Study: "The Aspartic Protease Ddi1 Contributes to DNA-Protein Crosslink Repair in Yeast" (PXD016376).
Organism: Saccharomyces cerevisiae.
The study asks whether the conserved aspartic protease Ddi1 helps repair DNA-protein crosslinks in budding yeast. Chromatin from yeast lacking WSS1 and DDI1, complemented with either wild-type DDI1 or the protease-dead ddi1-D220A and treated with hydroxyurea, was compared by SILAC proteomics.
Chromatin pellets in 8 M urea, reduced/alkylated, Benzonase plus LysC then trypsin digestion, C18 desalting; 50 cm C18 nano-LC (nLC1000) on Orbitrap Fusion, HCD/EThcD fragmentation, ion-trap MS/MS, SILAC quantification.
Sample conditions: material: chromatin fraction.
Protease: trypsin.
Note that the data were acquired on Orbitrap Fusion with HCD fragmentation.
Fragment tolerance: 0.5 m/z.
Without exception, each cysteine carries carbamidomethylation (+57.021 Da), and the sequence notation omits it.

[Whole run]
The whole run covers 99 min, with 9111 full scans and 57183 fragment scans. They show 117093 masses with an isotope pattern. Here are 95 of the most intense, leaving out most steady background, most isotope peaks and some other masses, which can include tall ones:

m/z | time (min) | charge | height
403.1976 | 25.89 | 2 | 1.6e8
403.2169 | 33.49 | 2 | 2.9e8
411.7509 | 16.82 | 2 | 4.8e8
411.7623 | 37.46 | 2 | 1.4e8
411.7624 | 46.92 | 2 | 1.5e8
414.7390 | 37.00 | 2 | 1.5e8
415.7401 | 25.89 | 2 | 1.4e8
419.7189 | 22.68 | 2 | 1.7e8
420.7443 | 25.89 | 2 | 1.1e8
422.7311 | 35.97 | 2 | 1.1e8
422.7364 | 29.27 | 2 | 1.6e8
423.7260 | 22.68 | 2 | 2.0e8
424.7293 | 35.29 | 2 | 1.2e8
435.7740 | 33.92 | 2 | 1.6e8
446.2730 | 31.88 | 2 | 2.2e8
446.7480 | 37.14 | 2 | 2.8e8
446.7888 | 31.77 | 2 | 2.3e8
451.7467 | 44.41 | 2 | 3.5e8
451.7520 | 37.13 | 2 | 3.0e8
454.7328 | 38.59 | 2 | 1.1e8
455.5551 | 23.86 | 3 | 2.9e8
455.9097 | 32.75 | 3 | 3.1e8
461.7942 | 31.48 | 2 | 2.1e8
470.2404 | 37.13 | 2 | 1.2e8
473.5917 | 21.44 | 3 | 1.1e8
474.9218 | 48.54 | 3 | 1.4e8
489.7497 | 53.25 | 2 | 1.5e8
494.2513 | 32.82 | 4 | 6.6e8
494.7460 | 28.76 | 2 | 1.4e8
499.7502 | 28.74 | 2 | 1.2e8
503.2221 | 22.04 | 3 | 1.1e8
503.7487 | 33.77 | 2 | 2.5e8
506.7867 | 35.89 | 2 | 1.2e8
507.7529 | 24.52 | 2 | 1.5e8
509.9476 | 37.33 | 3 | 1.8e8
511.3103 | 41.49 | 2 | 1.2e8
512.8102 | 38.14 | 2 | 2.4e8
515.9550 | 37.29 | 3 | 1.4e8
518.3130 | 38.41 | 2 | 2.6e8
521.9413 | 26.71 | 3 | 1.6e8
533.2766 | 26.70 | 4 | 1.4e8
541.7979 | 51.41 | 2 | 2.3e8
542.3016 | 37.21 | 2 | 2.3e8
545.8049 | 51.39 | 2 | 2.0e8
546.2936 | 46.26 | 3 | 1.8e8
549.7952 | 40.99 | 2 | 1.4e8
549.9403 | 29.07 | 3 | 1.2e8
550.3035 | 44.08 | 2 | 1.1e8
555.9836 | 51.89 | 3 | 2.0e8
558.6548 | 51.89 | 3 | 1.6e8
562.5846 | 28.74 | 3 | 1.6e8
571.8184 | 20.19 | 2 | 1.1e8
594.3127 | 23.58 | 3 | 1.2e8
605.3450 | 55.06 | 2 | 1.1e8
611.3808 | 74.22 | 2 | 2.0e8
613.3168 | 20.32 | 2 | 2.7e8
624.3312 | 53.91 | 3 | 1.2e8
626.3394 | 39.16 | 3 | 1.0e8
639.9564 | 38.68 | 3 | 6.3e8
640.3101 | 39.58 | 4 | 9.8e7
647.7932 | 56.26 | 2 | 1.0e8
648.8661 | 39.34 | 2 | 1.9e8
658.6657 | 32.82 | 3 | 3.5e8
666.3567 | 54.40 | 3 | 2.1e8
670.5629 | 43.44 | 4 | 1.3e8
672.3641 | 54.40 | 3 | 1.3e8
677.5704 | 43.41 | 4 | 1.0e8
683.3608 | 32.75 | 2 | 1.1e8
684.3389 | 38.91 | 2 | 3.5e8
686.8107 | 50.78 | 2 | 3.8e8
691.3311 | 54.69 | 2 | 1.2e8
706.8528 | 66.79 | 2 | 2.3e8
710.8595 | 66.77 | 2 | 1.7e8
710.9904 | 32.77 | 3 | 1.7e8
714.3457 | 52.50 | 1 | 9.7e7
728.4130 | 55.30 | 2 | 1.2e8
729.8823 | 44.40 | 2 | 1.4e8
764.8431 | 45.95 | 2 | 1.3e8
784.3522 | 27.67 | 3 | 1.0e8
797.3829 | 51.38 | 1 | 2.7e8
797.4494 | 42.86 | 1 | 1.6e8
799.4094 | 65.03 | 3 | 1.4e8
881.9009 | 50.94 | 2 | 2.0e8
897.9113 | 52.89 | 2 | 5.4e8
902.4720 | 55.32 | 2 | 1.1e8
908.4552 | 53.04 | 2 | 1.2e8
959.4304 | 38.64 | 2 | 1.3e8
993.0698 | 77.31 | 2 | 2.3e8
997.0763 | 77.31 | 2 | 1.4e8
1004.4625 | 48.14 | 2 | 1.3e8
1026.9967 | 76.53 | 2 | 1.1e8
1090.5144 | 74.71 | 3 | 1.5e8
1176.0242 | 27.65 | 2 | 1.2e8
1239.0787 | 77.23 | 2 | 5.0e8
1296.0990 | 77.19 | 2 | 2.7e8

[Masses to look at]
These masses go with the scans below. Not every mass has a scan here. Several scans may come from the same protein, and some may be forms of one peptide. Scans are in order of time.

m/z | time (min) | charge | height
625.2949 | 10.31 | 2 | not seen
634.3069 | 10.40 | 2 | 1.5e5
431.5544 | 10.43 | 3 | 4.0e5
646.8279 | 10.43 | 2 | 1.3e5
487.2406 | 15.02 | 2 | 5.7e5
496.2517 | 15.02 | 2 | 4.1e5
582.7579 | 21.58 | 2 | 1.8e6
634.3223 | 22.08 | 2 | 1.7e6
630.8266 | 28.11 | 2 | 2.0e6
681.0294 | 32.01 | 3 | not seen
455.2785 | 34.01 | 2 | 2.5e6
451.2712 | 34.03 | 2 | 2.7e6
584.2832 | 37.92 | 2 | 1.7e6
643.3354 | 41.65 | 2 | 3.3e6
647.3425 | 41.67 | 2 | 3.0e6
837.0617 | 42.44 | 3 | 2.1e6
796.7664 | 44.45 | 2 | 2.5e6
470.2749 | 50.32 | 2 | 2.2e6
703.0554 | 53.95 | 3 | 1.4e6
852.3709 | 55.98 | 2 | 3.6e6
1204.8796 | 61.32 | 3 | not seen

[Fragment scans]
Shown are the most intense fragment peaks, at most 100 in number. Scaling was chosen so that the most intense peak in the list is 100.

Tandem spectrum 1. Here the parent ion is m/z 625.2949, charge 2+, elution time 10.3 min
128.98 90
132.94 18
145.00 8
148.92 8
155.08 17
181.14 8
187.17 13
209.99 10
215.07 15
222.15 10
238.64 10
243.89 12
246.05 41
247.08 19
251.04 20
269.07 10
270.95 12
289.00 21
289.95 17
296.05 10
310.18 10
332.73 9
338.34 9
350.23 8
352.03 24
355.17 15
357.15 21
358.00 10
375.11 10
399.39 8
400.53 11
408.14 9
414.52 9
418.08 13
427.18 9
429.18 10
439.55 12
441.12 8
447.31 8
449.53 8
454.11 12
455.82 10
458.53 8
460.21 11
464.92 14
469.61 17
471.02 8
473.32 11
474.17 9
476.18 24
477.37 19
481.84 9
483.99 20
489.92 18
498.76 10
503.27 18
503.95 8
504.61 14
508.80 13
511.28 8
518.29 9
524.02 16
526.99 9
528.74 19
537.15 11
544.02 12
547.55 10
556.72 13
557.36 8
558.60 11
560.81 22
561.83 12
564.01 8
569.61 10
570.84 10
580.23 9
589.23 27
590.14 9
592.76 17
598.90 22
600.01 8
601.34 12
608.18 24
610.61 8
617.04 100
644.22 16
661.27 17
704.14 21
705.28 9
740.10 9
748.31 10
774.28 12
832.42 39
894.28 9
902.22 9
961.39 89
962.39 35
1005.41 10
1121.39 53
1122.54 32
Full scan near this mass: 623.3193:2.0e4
Explained peaks: y2 (246.05); y3 (375.11); y4 (476.18); y5 (589.23); y7 (832.42); y8 (961.39); y9 (1121.39); b2 (289.00); b3 (418.08); b5 (661.27); b6 (774.28); y3-H2O (357.15); b2-H2O (270.95); parent-NH3++ (617.04); y5 M+1 (590.14); y8 M+1 (962.39); y9 M+1 (1122.54)
Likeliest peptide: KCEQDITEAR
Probability: 0.99
Protein: Eisosome protein 1 (EIS1, Q05050)

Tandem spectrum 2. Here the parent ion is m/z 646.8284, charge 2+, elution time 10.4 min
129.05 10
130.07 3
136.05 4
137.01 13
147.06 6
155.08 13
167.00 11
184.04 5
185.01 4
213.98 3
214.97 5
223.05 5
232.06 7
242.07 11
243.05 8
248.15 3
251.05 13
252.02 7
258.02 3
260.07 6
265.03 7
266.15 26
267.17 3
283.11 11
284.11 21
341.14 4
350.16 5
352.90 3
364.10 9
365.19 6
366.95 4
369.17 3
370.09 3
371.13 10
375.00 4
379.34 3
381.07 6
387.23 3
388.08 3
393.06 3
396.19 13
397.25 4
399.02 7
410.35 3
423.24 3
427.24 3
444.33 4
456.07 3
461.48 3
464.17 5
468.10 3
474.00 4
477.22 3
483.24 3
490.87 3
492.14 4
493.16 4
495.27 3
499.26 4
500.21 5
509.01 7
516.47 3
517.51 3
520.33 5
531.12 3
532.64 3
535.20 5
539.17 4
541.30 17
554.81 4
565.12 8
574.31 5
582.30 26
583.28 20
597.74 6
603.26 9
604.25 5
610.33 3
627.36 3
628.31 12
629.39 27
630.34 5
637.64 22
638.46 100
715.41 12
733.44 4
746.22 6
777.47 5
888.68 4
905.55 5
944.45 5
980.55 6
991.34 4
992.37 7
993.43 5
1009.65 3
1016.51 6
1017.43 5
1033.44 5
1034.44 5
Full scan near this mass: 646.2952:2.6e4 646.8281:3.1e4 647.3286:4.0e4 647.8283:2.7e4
Explained peaks: y1 (155.08); y2 (284.11); y3 (399.02); y4 (535.20); y6 (777.47); y7 (905.55); y8 (1033.44); b2 (260.07); b3 (388.08); y1-H2O (137.01); y2-H2O (266.15); y8-NH3 (1016.51); b2-H2O (242.07); b3-NH3 (371.13); b4-NH3 (499.26); b5-NH3 (628.31); b8-H2O (991.34); b8-NH3 (992.37); a2 (232.06); parent-H2O++ (637.64); b8-NH3 M+1 (993.43); y8-NH3 M+1 (1017.43)
Likeliest peptide: QMQQELK(+8.01)DEK(+8.01)
Probability: 0.99
Protein: Eisosome protein 1 (EIS1, Q05050)

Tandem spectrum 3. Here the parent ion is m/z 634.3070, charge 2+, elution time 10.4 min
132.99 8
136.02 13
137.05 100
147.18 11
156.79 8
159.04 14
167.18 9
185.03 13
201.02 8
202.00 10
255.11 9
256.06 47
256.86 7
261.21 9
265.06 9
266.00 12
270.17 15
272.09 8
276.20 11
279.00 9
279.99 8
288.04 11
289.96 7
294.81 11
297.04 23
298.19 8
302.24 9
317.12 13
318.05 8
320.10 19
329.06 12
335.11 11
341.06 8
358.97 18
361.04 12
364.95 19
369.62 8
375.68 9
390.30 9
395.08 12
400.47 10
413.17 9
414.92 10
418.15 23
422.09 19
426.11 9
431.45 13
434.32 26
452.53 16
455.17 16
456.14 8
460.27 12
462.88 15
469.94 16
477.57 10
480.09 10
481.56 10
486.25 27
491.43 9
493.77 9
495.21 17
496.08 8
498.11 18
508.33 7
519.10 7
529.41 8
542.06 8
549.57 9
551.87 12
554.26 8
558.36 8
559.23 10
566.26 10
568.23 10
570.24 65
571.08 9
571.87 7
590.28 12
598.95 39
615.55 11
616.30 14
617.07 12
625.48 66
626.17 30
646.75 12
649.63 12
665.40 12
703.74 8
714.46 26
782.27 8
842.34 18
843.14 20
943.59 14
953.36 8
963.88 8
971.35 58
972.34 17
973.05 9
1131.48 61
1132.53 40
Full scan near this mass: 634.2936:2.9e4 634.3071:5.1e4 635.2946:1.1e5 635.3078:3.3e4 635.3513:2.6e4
Explained peaks: y1 (185.03); y2 (256.06); y4 (486.25); y5 (598.95); y6 (714.46); y7 (842.34); y8 (971.35); y9 (1131.48); b2 (297.04); b3 (426.11); b4 (554.26); b6 (782.27); b2-H2O (279.00); parent-H2O++ (625.48); parent-NH3++ (626.17); y8 M+1 (972.34); y9 M+1 (1132.53)
Likeliest peptide: K(+8.01)CEQDITEAR(+10.01)
Probability: 0.99
Protein: Eisosome protein 1 (EIS1, Q05050)

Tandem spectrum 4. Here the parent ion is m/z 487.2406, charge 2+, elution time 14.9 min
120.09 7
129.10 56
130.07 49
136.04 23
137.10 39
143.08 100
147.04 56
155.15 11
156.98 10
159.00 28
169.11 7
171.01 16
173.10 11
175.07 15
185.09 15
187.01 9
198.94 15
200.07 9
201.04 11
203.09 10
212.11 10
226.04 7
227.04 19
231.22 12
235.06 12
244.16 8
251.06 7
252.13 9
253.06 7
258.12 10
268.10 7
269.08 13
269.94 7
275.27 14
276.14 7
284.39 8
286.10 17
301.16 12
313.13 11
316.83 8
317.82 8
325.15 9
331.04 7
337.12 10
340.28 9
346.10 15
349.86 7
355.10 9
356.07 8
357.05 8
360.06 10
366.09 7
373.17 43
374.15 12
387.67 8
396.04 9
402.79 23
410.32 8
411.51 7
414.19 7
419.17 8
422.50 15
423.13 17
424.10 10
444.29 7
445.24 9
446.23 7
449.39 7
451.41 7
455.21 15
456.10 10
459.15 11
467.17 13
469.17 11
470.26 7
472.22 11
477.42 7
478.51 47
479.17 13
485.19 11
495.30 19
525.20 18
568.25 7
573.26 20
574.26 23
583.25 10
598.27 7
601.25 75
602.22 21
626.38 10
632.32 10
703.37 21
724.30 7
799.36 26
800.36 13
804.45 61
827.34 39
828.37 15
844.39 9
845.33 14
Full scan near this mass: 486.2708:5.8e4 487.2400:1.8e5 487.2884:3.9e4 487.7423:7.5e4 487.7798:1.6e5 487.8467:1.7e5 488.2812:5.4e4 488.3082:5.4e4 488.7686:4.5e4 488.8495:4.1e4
Explained peaks: y1 (147.04); y2 (276.14); y3 (373.17); y6 (844.39); b2 (286.10); b3 (472.22); b4 (601.25); b6 (827.34); y1-H2O (129.10); y4-NH3 (485.19); b2-H2O (268.10); b2-NH3 (269.08); b3-NH3 (455.21); b4-H2O (583.25); a3 (444.29); a2 or y2-H2O (258.12); parent-H2O++ (478.51); immonium W (159.00); y3 M+1 (374.15); b4 M+1 (602.22); b6 M+1 (828.37)
Likeliest peptide: ERWEPEK
Probability: 0.99
Protein: Eisosome protein 1 (EIS1, Q05050)

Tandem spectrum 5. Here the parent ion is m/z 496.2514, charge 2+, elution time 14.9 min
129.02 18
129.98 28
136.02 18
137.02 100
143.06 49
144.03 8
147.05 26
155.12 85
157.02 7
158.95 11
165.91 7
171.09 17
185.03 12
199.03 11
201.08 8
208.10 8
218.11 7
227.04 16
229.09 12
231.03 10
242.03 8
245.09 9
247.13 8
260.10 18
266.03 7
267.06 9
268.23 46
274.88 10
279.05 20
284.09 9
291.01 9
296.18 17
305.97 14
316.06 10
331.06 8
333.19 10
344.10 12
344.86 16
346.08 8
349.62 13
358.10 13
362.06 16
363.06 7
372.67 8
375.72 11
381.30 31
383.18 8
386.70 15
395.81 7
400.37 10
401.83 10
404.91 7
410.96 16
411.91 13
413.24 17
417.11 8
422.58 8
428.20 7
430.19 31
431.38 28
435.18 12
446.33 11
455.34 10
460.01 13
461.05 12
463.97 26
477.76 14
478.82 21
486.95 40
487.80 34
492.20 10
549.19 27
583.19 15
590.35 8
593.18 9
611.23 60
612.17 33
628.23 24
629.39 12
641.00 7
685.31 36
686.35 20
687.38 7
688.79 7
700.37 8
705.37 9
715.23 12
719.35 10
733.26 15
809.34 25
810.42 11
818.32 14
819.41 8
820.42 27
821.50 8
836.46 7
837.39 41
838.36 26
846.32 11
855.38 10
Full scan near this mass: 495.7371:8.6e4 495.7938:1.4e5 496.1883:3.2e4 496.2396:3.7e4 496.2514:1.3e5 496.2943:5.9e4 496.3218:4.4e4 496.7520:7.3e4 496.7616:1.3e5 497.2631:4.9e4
Explained peaks: y1 (155.12); y2 (284.09); y3 (381.30); b2 (296.18); b4 (611.23); b6 (837.39); y1-H2O (137.02); y2-H2O (266.03); b2-NH3 (279.05); b4-H2O (593.18); a2 (268.23); parent-H2O++ (486.95); immonium W (158.95); b6 M+1 (838.36)
Likeliest peptide: ER(+10.01)WEPEK(+8.01)
Probability: 0.98
Protein: Eisosome protein 1 (EIS1, Q05050)

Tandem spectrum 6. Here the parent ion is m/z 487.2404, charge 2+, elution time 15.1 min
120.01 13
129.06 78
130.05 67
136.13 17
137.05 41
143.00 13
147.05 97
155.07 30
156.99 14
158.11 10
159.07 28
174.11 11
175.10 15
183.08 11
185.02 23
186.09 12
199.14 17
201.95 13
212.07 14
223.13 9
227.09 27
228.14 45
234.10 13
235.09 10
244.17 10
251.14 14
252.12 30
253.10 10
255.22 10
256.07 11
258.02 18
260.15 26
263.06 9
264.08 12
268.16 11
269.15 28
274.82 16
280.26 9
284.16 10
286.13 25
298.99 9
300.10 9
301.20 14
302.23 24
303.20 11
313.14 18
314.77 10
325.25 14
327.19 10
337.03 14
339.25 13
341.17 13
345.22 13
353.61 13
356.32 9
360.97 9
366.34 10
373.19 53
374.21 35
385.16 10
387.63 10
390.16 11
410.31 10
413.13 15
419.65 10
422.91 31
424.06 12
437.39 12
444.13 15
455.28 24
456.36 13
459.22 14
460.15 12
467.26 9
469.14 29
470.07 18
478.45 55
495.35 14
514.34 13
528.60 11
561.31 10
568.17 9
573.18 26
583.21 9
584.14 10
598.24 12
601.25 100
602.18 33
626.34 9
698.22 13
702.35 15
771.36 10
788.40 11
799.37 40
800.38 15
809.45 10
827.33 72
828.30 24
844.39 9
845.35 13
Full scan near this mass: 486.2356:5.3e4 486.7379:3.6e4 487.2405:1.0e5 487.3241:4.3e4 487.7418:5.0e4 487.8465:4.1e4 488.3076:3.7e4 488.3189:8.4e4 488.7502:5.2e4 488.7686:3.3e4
Same precursor as scan 4 and at about the same time. Shared peaks include scan 4's b2, b4, b6, y1, y3 and y6.
Explained peaks: y1 (147.05); y3 (373.19); y4++ (252.12); y6 (844.39); y6++ (422.91); b2 (286.13); b4 (601.25); b5 (698.22); b6 (827.33); y1-H2O (129.06); b2-H2O (268.16); b2-NH3 (269.15); b3-NH3 (455.28); b4-H2O (583.21); a3 (444.13); parent-H2O++ (478.45); immonium W (159.07); b4 M+1 (602.18); b6 M+1 (828.30)
Likeliest peptide: ERWEPEK
Probability: 0.99
Protein: Eisosome protein 1 (EIS1, Q05050)

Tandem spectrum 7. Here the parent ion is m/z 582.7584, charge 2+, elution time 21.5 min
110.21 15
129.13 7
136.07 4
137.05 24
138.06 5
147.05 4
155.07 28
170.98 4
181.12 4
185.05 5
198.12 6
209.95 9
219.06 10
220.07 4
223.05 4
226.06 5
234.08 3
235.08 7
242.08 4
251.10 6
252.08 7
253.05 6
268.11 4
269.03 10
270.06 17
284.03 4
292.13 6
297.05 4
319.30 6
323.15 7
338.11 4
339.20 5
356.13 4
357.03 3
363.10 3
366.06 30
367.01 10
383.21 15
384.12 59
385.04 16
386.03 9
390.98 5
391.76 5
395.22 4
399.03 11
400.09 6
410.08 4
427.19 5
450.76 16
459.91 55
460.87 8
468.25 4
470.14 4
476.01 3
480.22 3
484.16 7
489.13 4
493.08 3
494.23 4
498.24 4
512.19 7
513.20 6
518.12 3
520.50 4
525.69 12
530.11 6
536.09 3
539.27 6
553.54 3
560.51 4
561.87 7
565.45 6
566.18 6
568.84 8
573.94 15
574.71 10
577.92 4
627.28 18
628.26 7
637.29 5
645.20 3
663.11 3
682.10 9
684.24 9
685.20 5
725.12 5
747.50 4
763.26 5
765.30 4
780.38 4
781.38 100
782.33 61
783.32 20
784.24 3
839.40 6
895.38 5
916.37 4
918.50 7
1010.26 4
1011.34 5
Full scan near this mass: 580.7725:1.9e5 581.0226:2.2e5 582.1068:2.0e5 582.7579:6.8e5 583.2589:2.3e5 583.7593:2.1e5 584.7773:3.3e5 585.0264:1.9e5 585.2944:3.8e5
Explained peaks: y1 (155.07); y2 (270.06); y3 (383.21); y4 (498.24); y5 (627.28); y6 (684.24); y7 (781.38); y8 (918.50); y8++ (459.91); y9++ (525.69); b3 (384.12); b8 (895.38); y1-H2O (137.05); y2-H2O (252.08); y4-H2O (480.22); y8-H2O++ (450.76); b3-H2O (366.06); a2 (219.06); a3 (356.13); parent-H2O++ (573.94); immonium H (110.21); b3-H2O M+1 (367.01); b3 M+1 (385.04); y5 M+1 (628.26); y6 M+1 (685.20)
Likeliest peptide: DMHPGEDIDK(+8.01)
Probability: 0.99
Protein: Eisosome protein 1 (EIS1, Q05050)

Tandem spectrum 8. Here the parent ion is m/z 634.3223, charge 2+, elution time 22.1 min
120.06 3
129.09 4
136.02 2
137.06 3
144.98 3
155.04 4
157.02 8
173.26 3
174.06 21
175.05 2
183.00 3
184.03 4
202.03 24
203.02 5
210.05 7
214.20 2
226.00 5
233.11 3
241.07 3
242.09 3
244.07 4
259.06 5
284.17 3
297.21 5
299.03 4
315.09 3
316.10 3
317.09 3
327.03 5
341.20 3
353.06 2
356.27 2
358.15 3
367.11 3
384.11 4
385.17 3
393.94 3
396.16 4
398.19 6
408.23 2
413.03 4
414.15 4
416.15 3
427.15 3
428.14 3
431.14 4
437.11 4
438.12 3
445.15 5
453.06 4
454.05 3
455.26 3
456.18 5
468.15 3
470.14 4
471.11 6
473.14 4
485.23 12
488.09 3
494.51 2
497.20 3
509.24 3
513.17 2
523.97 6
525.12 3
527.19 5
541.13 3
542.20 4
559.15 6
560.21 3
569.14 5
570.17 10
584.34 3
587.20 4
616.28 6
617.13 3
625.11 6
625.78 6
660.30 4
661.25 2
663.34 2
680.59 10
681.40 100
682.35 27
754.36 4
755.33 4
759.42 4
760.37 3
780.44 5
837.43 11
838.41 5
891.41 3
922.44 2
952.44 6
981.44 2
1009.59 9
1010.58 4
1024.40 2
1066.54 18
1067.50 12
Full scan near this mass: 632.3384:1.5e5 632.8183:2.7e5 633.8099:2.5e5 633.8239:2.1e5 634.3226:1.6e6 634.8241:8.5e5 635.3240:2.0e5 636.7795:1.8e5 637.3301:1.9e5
Explained peaks: y1 (155.04); y3 (297.21); y4 (398.19); y5 (485.23); y6 (584.34); y7 (681.40); y8 (780.44); y9 (837.43); y10 (952.44); y11 (1009.59); y12 (1066.54); b2 (202.03); b3 (259.06); b4 (316.10); b5 (431.14); b6 (488.09); b7 (587.20); y1-H2O (137.06); y7-H2O (663.34); b2-H2O (184.03); b3-H2O (241.07); b3-NH3 (242.09); b4-NH3 (299.03); b5-H2O (413.03); b5-NH3 (414.15); b6-H2O (470.14); b6-NH3 (471.11); b7-H2O (569.14); b7-NH3 (570.17); b12-H2O (1024.40); a2 (174.06); y7 M+1 (682.35); y9 M+1 (838.41); y11 M+1 (1010.58); y12 M+1 (1067.50)
Likeliest peptide: NSGGDGVPVSTAAK(+8.01)
Probability: 0.99
Protein: Eisosome protein 1 (EIS1, Q05050)

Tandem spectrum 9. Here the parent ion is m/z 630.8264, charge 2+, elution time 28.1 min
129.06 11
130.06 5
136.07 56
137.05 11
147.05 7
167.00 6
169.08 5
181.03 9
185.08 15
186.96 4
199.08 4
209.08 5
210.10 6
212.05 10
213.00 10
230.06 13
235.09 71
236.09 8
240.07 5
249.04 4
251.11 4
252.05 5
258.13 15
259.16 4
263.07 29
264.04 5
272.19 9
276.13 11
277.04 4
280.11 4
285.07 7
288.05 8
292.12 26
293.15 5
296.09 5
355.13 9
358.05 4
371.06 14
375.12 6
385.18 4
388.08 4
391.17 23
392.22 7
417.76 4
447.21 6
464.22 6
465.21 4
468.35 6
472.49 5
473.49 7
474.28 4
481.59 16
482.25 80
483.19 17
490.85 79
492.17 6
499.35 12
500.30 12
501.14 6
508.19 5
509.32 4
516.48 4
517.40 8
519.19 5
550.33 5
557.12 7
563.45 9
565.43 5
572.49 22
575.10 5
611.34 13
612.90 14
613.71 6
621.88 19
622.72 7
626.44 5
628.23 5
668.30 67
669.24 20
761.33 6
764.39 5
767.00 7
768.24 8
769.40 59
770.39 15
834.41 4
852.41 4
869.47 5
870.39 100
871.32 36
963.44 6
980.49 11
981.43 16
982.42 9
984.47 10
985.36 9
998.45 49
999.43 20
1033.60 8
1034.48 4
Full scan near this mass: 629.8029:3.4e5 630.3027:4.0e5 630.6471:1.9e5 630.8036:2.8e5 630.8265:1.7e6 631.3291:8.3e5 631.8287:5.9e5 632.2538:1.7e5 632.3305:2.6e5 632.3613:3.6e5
Explained peaks: y1 (185.08); y2 (272.19); y3 (385.18); y4 (482.25); y5 (611.34); y6 (668.30); y7 (769.40); y8 (870.39); y9 (998.45); b2 (263.07); b3 (391.17); b4 (492.17); y8-H2O (852.41); y9-H2O (980.49); y9-NH3 (981.43); y9-H2O++ (490.85); b7-H2O (761.33); a2 (235.09); parent-H2O++ (621.88); immonium Y (136.07); b3 M+1 (392.22); y4 M+1 (483.19); y6 M+1 (669.24); y7 M+1 (770.39); y8 M+1 (871.32); y9-NH3 M+1 (982.42); y9 M+1 (999.43)
Likeliest peptide: VYQTTGEPLSR(+10.01)
Probability: 0.99
Protein: Eisosome protein 1 (EIS1, Q05050)

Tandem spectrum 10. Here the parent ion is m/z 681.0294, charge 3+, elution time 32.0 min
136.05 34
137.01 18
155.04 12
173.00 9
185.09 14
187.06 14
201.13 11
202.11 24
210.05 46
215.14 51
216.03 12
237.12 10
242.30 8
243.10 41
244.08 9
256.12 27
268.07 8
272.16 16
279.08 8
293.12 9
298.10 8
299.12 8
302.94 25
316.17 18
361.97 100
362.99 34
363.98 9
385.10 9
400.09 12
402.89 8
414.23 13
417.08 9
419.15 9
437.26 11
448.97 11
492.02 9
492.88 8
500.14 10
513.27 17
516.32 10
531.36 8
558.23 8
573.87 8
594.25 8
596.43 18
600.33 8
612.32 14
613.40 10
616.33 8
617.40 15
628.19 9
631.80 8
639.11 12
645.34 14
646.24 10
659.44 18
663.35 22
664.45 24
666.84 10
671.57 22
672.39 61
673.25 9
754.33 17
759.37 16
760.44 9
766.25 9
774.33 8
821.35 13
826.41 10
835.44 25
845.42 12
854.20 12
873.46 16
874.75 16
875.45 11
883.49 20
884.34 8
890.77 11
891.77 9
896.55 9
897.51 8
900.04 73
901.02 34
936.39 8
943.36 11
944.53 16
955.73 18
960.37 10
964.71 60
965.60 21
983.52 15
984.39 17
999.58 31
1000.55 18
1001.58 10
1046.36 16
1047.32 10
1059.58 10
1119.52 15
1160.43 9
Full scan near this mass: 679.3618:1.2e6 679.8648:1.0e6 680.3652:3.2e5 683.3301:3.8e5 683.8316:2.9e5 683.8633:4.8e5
Explained peaks: y1 (155.04); y2 (256.12); y3 (385.10); y5 (513.27); y6 (612.32); y9 (983.52); y10 (1119.52); y15++ (835.44); y16++ (900.04); y16+++ (600.33); y17++ (964.71); b2 (243.10); a2 (215.14)
Likeliest peptide: IEEGDELK(+8.01)K(+8.01)EEIVGAETK(+8.01)
Probability: 0.99
Protein: Eisosome protein 1 (EIS1, Q05050)

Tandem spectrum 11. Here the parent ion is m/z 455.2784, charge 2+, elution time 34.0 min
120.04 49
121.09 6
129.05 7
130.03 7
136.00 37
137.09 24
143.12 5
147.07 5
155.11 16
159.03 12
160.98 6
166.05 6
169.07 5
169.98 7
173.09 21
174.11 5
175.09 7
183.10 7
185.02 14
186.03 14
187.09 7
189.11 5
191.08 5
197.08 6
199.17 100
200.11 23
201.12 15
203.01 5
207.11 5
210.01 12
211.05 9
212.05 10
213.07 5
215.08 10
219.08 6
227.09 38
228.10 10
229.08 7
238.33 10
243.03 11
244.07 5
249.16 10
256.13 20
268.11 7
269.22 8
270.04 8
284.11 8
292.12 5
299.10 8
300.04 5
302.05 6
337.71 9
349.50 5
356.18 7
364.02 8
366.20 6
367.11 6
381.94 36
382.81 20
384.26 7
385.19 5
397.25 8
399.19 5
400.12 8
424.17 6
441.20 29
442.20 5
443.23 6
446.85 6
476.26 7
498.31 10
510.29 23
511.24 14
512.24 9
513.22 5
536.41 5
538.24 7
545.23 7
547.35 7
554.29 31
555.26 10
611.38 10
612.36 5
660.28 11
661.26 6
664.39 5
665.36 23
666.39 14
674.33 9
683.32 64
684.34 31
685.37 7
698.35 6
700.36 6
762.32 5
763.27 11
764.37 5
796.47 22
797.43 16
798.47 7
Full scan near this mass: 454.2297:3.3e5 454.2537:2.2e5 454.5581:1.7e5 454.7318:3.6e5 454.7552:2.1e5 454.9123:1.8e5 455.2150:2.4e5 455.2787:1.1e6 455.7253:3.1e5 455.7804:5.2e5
Explained peaks: y1 (155.11); y2 (256.13); y3 (384.26); y4 (441.20); y5 (554.29); y6 (683.32); y7 (796.47); b2 (227.09); b3 (356.18); y3-H2O (366.20); y4-NH3 (424.17); y6-H2O (665.36); a2 (199.17); a5 (498.31); y4 M+1 (442.20); y5 M+1 (555.26); y6 M+1 (684.34)
Likeliest peptide: LLELGQTK(+8.01)
Probability: 0.99
Protein: Eisosome protein 1 (EIS1, Q05050)

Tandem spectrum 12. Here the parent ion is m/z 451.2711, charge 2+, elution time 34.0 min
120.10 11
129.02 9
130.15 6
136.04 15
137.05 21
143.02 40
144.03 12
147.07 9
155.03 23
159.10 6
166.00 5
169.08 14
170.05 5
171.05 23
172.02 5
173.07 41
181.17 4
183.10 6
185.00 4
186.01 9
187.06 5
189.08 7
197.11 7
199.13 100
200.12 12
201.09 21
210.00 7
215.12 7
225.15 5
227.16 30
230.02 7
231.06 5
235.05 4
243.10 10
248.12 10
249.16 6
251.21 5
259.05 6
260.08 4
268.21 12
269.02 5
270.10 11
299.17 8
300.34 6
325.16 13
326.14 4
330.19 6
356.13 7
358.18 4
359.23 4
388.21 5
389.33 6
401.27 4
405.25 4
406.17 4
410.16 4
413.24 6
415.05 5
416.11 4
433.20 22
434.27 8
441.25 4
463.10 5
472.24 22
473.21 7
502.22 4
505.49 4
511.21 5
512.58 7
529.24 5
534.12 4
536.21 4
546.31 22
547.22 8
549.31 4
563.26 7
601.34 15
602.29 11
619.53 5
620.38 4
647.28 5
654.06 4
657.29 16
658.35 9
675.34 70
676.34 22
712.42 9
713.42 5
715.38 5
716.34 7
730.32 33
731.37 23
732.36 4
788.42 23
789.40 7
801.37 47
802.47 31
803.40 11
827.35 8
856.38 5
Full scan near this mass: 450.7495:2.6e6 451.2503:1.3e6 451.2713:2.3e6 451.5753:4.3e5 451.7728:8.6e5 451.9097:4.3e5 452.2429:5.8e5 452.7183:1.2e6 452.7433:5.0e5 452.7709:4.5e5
Compared with scan 11, this peptide measures about 8.01 Da lighter. Recurring here: that scan's b2 and b3. Moved by the same mass: that scan's y1 to 147.07, y2 to 248.12, y4 to 433.20, y5 to 546.31, y6 to 675.34.
Explained peaks: y1 (147.07); y2 (248.12); y4 (433.20); y5 (546.31); y6 (675.34); y7 (788.42); b2 (227.16); b3 (356.13); y1-H2O (129.02); y3-H2O (358.18); y5-NH3 (529.24); y6-H2O (657.29); a2 (199.13); y4 M+1 (434.27); y5 M+1 (547.22); y6 M+1 (676.34); y7 M+1 (789.40)
Likeliest peptide: LLELGQTK
Probability: 0.99
Protein: Eisosome protein 1 (EIS1, Q05050)

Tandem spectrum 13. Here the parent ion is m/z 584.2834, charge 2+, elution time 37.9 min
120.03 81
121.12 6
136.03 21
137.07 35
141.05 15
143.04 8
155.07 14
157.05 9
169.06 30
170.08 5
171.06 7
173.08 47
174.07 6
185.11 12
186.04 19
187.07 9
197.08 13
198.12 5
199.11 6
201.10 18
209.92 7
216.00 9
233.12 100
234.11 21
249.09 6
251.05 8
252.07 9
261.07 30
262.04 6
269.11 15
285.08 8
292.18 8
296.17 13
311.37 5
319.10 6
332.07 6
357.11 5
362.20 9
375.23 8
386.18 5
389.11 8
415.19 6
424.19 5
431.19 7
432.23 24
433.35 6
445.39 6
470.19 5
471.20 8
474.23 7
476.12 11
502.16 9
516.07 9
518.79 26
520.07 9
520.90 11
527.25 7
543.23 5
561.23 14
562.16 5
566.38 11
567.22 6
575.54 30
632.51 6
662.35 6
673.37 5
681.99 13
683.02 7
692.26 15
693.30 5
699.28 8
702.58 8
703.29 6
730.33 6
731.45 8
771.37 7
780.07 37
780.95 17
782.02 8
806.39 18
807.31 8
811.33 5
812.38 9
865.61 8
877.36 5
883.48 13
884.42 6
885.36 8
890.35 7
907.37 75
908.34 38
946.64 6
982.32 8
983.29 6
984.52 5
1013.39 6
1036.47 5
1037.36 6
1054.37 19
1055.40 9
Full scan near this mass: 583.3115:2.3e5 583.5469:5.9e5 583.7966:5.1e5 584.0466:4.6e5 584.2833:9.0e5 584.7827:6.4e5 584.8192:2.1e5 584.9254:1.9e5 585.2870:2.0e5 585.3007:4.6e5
Explained peaks: y1 (155.07); y2 (269.11); y3 (432.23); y4 (561.23); y5 (692.26); y6 (806.39); y7 (907.37); y8 (1054.37); b2 (261.07); b3 (362.20); b4 (476.12); b8 (1013.39); y1-H2O (137.07); y2-H2O (251.05); y2-NH3 (252.07); y3-NH3 (415.19); y4-H2O (543.23); y7-NH3 (890.35); y8-H2O (1036.47); y8-NH3 (1037.36); a2 (233.12); parent-H2O++ (575.54); immonium F (120.03); immonium Y (136.03); y3 M+1 (433.35); y4 M+1 (562.16); y5 M+1 (693.30); y6 M+1 (807.31); y7 M+1 (908.34); y8 M+1 (1055.40)
Likeliest peptide: LFTNMEYNK(+8.01)
Probability: 0.99
Protein: Eisosome protein 1 (EIS1, Q05050)

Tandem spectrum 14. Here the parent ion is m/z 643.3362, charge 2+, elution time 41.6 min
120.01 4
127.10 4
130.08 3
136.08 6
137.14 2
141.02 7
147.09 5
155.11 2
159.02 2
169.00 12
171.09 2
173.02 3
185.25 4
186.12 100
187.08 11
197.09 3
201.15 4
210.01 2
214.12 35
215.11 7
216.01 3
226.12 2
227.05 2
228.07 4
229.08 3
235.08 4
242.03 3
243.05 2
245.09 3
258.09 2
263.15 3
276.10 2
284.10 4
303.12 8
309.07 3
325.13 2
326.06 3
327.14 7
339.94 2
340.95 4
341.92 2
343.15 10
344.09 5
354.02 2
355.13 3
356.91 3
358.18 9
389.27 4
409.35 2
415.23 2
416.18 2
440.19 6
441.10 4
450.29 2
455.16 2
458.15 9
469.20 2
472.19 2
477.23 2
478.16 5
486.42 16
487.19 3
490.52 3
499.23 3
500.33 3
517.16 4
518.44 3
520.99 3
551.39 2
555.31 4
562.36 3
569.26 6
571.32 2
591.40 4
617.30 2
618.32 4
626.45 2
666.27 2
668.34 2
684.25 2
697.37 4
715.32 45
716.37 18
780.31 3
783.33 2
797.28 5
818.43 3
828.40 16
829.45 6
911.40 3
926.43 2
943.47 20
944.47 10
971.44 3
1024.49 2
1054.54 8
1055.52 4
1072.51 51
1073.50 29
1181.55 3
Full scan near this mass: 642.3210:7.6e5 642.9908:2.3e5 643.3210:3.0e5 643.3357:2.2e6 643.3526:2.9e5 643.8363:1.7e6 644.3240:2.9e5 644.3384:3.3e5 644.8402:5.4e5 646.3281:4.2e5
Explained peaks: y1 (147.09); y2 (276.10); y3 (389.27); y5 (618.32); y6 (715.32); y6++ (358.18); y7 (828.40); y8 (943.47); y9 (1072.51); b2 (214.12); b3 (343.15); b4 (458.15); b5 (571.32); b6 (668.34); y1-NH3 (130.08); y2-H2O (258.09); y4-H2O (499.23); y6-H2O (697.37); y8-NH3 (926.43); y9-H2O (1054.54); b2-NH3 (197.09); b3-H2O (325.13); b3-NH3 (326.06); b4-H2O (440.19); a2 (186.12); y6 M+1 (716.37); y7 M+1 (829.45); y8 M+1 (944.47); y9 M+1 (1073.50)
Likeliest peptide: NVEDLPTQLEK
Probability: 0.99
Protein: Eisosome protein 1 (EIS1, Q05050)

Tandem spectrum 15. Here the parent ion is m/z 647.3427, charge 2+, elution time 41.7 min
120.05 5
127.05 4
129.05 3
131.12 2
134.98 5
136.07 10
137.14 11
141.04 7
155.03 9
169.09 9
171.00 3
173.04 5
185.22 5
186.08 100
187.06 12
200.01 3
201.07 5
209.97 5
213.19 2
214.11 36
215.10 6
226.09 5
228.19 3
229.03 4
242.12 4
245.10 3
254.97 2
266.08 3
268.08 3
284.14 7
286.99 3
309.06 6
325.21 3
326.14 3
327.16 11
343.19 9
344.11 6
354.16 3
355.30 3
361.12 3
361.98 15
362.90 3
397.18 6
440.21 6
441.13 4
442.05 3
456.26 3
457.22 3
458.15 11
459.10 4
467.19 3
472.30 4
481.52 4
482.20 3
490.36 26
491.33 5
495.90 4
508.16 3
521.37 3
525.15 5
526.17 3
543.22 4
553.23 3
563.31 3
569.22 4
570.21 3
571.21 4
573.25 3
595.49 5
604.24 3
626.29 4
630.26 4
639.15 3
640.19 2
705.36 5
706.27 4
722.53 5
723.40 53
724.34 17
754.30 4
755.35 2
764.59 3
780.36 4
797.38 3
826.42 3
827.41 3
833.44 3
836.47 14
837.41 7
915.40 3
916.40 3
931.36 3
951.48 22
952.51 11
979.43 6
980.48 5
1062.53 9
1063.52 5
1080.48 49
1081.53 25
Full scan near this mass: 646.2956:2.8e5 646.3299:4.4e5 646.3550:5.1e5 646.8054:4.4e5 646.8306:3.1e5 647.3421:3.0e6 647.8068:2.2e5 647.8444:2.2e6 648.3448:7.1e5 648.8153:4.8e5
Relative to scan 14, the neutral mass is about 8.01 Da heavier. The peaks in common include that scan's b2, b3, b4 and b5. Shifted by that mass: that scan's y1 to 155.03, y2 to 284.14, y3 to 397.18, y5 to 626.29, y6 to 723.40.
Explained peaks: y1 (155.03); y2 (284.14); y3 (397.18); y5 (626.29); y6 (723.40); y7 (836.47); y8 (951.48); y9 (1080.48); b2 (214.11); b3 (343.19); b4 (458.15); b5 (571.21); y1-H2O (137.14); y2-H2O (266.08); y6-H2O (705.36); y9-H2O (1062.53); b3-H2O (325.21); b3-NH3 (326.14); b4-H2O (440.21); b5-H2O (553.23); a2 (186.08); b4 M+1 (459.10); y6 M+1 (724.34); y7 M+1 (837.41); y8 M+1 (952.51); y9 M+1 (1081.53)
Likeliest peptide: NVEDLPTQLEK(+8.01)
Probability: 0.99
Protein: Eisosome protein 1 (EIS1, Q05050)

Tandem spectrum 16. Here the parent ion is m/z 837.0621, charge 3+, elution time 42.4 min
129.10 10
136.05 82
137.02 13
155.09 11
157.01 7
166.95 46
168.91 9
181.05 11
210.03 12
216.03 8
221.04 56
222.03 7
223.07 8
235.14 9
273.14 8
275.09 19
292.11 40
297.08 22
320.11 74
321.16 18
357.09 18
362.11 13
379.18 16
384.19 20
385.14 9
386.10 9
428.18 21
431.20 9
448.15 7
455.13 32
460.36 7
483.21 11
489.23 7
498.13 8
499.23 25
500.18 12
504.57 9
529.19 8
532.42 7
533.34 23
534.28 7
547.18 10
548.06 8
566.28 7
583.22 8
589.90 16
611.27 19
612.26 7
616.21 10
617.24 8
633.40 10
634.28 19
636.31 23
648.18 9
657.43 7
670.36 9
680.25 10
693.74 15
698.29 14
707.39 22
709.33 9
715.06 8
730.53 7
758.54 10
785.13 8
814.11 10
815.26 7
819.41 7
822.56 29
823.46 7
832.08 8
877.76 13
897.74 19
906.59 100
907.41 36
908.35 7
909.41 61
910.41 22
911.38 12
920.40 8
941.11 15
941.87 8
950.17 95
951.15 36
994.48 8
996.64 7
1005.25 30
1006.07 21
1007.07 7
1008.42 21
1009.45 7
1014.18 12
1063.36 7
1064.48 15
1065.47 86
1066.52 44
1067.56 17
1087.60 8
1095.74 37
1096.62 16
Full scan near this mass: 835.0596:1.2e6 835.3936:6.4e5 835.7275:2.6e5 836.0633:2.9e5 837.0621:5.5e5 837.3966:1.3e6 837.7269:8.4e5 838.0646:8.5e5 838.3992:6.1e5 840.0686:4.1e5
Explained peaks: y1 (155.09); y3 (357.09); y4 (428.18); y5 (499.23); y6 (636.31); y7 (707.39); y9 (909.41); y9++ (455.13); y10 (1008.42); y11 (1065.47); y11++ (533.34); y12++ (589.90); y13++ (633.40); y14++ (715.06); y15++ (758.54); y16++ (822.56); y18++ (906.59); y19++ (950.17); y20++ (1014.18); y21++ (1095.74); b2 (221.04); b3 (320.11); b4 (483.21); b5 (611.27); b6 (698.29); b9 (994.48); b6-H2O (680.25); b10-H2O (1063.36); b10-NH3 (1064.48); b12-H2O++ (657.43); a3 (292.11); a5 (583.22); immonium Y (136.05); b5 M+1 (612.26); y9 M+1 (910.41); y10 M+1 (1009.45); y11 M+1 (1066.52)
Likeliest peptide: YGVYQSPAQSYSIGVSDAHAASDK(+8.01)
Probability: 0.99
Protein: Eisosome protein 1 (EIS1, Q05050)

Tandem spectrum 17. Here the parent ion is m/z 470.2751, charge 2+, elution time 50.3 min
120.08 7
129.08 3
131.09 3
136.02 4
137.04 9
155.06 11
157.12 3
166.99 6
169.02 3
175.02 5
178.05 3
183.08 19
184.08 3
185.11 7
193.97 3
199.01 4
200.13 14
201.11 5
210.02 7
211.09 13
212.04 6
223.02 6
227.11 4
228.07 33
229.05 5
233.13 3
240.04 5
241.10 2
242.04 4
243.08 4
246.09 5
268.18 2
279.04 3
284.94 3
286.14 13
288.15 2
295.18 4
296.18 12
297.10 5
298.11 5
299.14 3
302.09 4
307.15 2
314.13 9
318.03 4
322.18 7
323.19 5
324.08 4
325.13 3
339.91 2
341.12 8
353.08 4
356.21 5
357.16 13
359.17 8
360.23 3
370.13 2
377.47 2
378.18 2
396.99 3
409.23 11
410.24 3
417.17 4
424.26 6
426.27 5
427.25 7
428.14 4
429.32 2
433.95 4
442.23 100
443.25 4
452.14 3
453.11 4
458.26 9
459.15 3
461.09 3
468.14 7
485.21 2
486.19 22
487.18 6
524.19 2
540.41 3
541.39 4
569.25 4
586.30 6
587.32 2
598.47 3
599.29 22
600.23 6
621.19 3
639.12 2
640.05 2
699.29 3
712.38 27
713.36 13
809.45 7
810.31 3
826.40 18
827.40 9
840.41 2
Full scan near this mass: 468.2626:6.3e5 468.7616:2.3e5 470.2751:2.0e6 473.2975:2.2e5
Explained peaks: y1 (155.06); y2 (286.14); y3 (357.16); y4 (486.19); y5 (599.29); y6 (712.38); y7 (826.40); b2 (228.07); b3 (341.12); y1-H2O (137.04); y4-H2O (468.14); b2-H2O (210.02); b2-NH3 (211.09); a2 (200.13); y4 M+1 (487.18); y5 M+1 (600.23); y6 M+1 (713.36); y7 M+1 (827.40)
Likeliest peptide: LNLLEAMK(+8.01)
Probability: 0.99
Protein: Eisosome protein 1 (EIS1, Q05050)

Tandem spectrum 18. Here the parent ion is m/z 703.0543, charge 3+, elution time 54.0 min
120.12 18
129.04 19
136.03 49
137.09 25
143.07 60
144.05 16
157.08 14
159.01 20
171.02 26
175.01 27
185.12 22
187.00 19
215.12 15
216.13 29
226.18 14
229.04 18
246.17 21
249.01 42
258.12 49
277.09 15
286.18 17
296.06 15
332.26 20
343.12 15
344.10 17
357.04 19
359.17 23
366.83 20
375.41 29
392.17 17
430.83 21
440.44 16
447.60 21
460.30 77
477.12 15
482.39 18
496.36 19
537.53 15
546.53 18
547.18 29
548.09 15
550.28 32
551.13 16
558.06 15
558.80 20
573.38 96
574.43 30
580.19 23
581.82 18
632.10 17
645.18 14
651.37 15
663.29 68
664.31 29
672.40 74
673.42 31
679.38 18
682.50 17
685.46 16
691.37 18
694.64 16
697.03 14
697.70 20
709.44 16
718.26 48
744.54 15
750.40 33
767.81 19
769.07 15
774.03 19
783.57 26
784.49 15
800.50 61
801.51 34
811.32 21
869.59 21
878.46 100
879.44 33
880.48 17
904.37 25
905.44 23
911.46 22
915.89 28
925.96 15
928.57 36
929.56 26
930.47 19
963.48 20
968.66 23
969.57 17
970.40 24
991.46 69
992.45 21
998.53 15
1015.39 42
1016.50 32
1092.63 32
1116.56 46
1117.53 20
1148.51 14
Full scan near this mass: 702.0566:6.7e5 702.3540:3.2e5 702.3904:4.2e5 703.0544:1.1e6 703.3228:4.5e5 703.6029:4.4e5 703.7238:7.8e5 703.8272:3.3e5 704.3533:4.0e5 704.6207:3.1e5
Explained peaks: y1 (175.01); y2 (246.17); y4 (460.30); y5 (573.38); y6 (672.40); y7 (800.50); y8 (928.57); y10 (1116.56); y10++ (558.80); y12++ (679.38); b2 (286.18); b4 (550.28); b5 (663.29); b5++ (332.26); b6 (750.40); b7 (878.46); b8 (991.46); b8++ (496.36); b9 (1092.63); b12++ (718.26); b13++ (767.81); y1-H2O (157.08); a2 (258.12); y3 or a3 (359.17); immonium Y (136.03); y5 M+1 (574.43); b5 M+1 (664.31); y6 M+1 (673.42); y7 M+1 (801.51); b7 M+1 (879.44); y8 M+1 (929.56); b8 M+1 (992.45); y10 M+1 (1117.53)
Likeliest peptide: RETYLSQLTSQQVLTLAR
Probability: 0.99
Protein: Eisosome protein 1 (EIS1, Q05050)

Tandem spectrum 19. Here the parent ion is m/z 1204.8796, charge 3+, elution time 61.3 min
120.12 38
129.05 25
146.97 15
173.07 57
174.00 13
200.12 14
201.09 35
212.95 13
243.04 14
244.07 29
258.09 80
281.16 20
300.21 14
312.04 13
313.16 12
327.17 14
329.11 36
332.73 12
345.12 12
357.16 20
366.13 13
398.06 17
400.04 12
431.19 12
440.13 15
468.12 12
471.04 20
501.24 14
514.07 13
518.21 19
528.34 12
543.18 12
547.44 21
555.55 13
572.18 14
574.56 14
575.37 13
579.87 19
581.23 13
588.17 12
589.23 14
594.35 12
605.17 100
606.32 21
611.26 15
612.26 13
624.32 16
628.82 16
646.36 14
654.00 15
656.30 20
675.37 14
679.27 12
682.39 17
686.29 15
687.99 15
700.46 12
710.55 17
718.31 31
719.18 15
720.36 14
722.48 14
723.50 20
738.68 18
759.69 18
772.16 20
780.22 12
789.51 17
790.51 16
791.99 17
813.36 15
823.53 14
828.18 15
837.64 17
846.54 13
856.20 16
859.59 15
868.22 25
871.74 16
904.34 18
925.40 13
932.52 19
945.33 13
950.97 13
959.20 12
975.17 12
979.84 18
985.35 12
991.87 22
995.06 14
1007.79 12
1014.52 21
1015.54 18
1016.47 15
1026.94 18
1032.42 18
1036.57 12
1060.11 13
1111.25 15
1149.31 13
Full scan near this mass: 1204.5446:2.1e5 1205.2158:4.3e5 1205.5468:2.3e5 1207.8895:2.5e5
Explained peaks: y1 (146.97); y4 (518.21); y5 (605.17); y6 (718.31); y7 (789.51); y8 (904.34); y9 (1032.42); y17++ (932.52); b2 (201.09); b3 (258.09); b4 (357.16); b7 (656.30); b10 (985.35); b22++ (1111.25); y1-H2O (129.05); y5-NH3 (588.17); a2 (173.07); b7++ or a4 (329.11); immonium F (120.12); y5 M+1 (606.32); y6 M+1 (719.18)
Likeliest peptide: SLGVSPDSLEHTFSGFSQGSSIEDDQDAISNQEK picked at isotope +1
Probability: 0.98
Protein: Eisosome protein 1 (EIS1, Q05050)

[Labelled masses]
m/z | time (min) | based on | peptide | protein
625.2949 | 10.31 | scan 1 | KCEQDITEAR | EIS1
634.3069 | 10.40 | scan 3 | K(+8.01)CEQDITEAR(+10.01) | EIS1
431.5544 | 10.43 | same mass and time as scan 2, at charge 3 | QMQQELK(+8.01)DEK(+8.01) | EIS1
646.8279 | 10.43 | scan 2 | QMQQELK(+8.01)DEK(+8.01) | EIS1
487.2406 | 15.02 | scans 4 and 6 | ERWEPEK | EIS1
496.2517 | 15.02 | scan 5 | ER(+10.01)WEPEK(+8.01) | EIS1
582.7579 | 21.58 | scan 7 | DMHPGEDIDK(+8.01) | EIS1
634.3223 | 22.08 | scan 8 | NSGGDGVPVSTAAK(+8.01) | EIS1
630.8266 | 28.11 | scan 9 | VYQTTGEPLSR(+10.01) | EIS1
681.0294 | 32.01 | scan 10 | IEEGDELK(+8.01)K(+8.01)EEIVGAETK(+8.01) | EIS1
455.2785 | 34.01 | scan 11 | LLELGQTK(+8.01) | EIS1
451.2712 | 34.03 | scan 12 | LLELGQTK | EIS1
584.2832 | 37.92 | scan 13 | LFTNMEYNK(+8.01) | EIS1
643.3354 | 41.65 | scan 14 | NVEDLPTQLEK | EIS1
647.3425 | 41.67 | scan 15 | NVEDLPTQLEK(+8.01) | EIS1
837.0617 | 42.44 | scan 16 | YGVYQSPAQSYSIGVSDAHAASDK(+8.01) | EIS1
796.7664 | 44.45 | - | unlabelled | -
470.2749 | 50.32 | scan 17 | LNLLEAMK(+8.01) | EIS1
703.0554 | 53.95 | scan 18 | RETYLSQLTSQQVLTLAR | EIS1
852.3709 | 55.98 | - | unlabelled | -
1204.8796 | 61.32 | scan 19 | SLGVSPDSLEHTFSGFSQGSSIEDDQDAISNQEK picked at isotope +1 | EIS1

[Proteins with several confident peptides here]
- Scans 1, 2, 3, 4, 5, 6, 7, 8, 9, 10, 11, 12, 13, 14, 15, 16, 17, 18 and 19: 14 peptides of Eisosome protein 1 (EIS1, Q05050). These scans cover residues 47-57, 67-90, 224-230, 297-306, 315-332, 351-359, 503-512, 525-534, 604-611, 670-677, 714-756 and 809-842 of its 843 residues.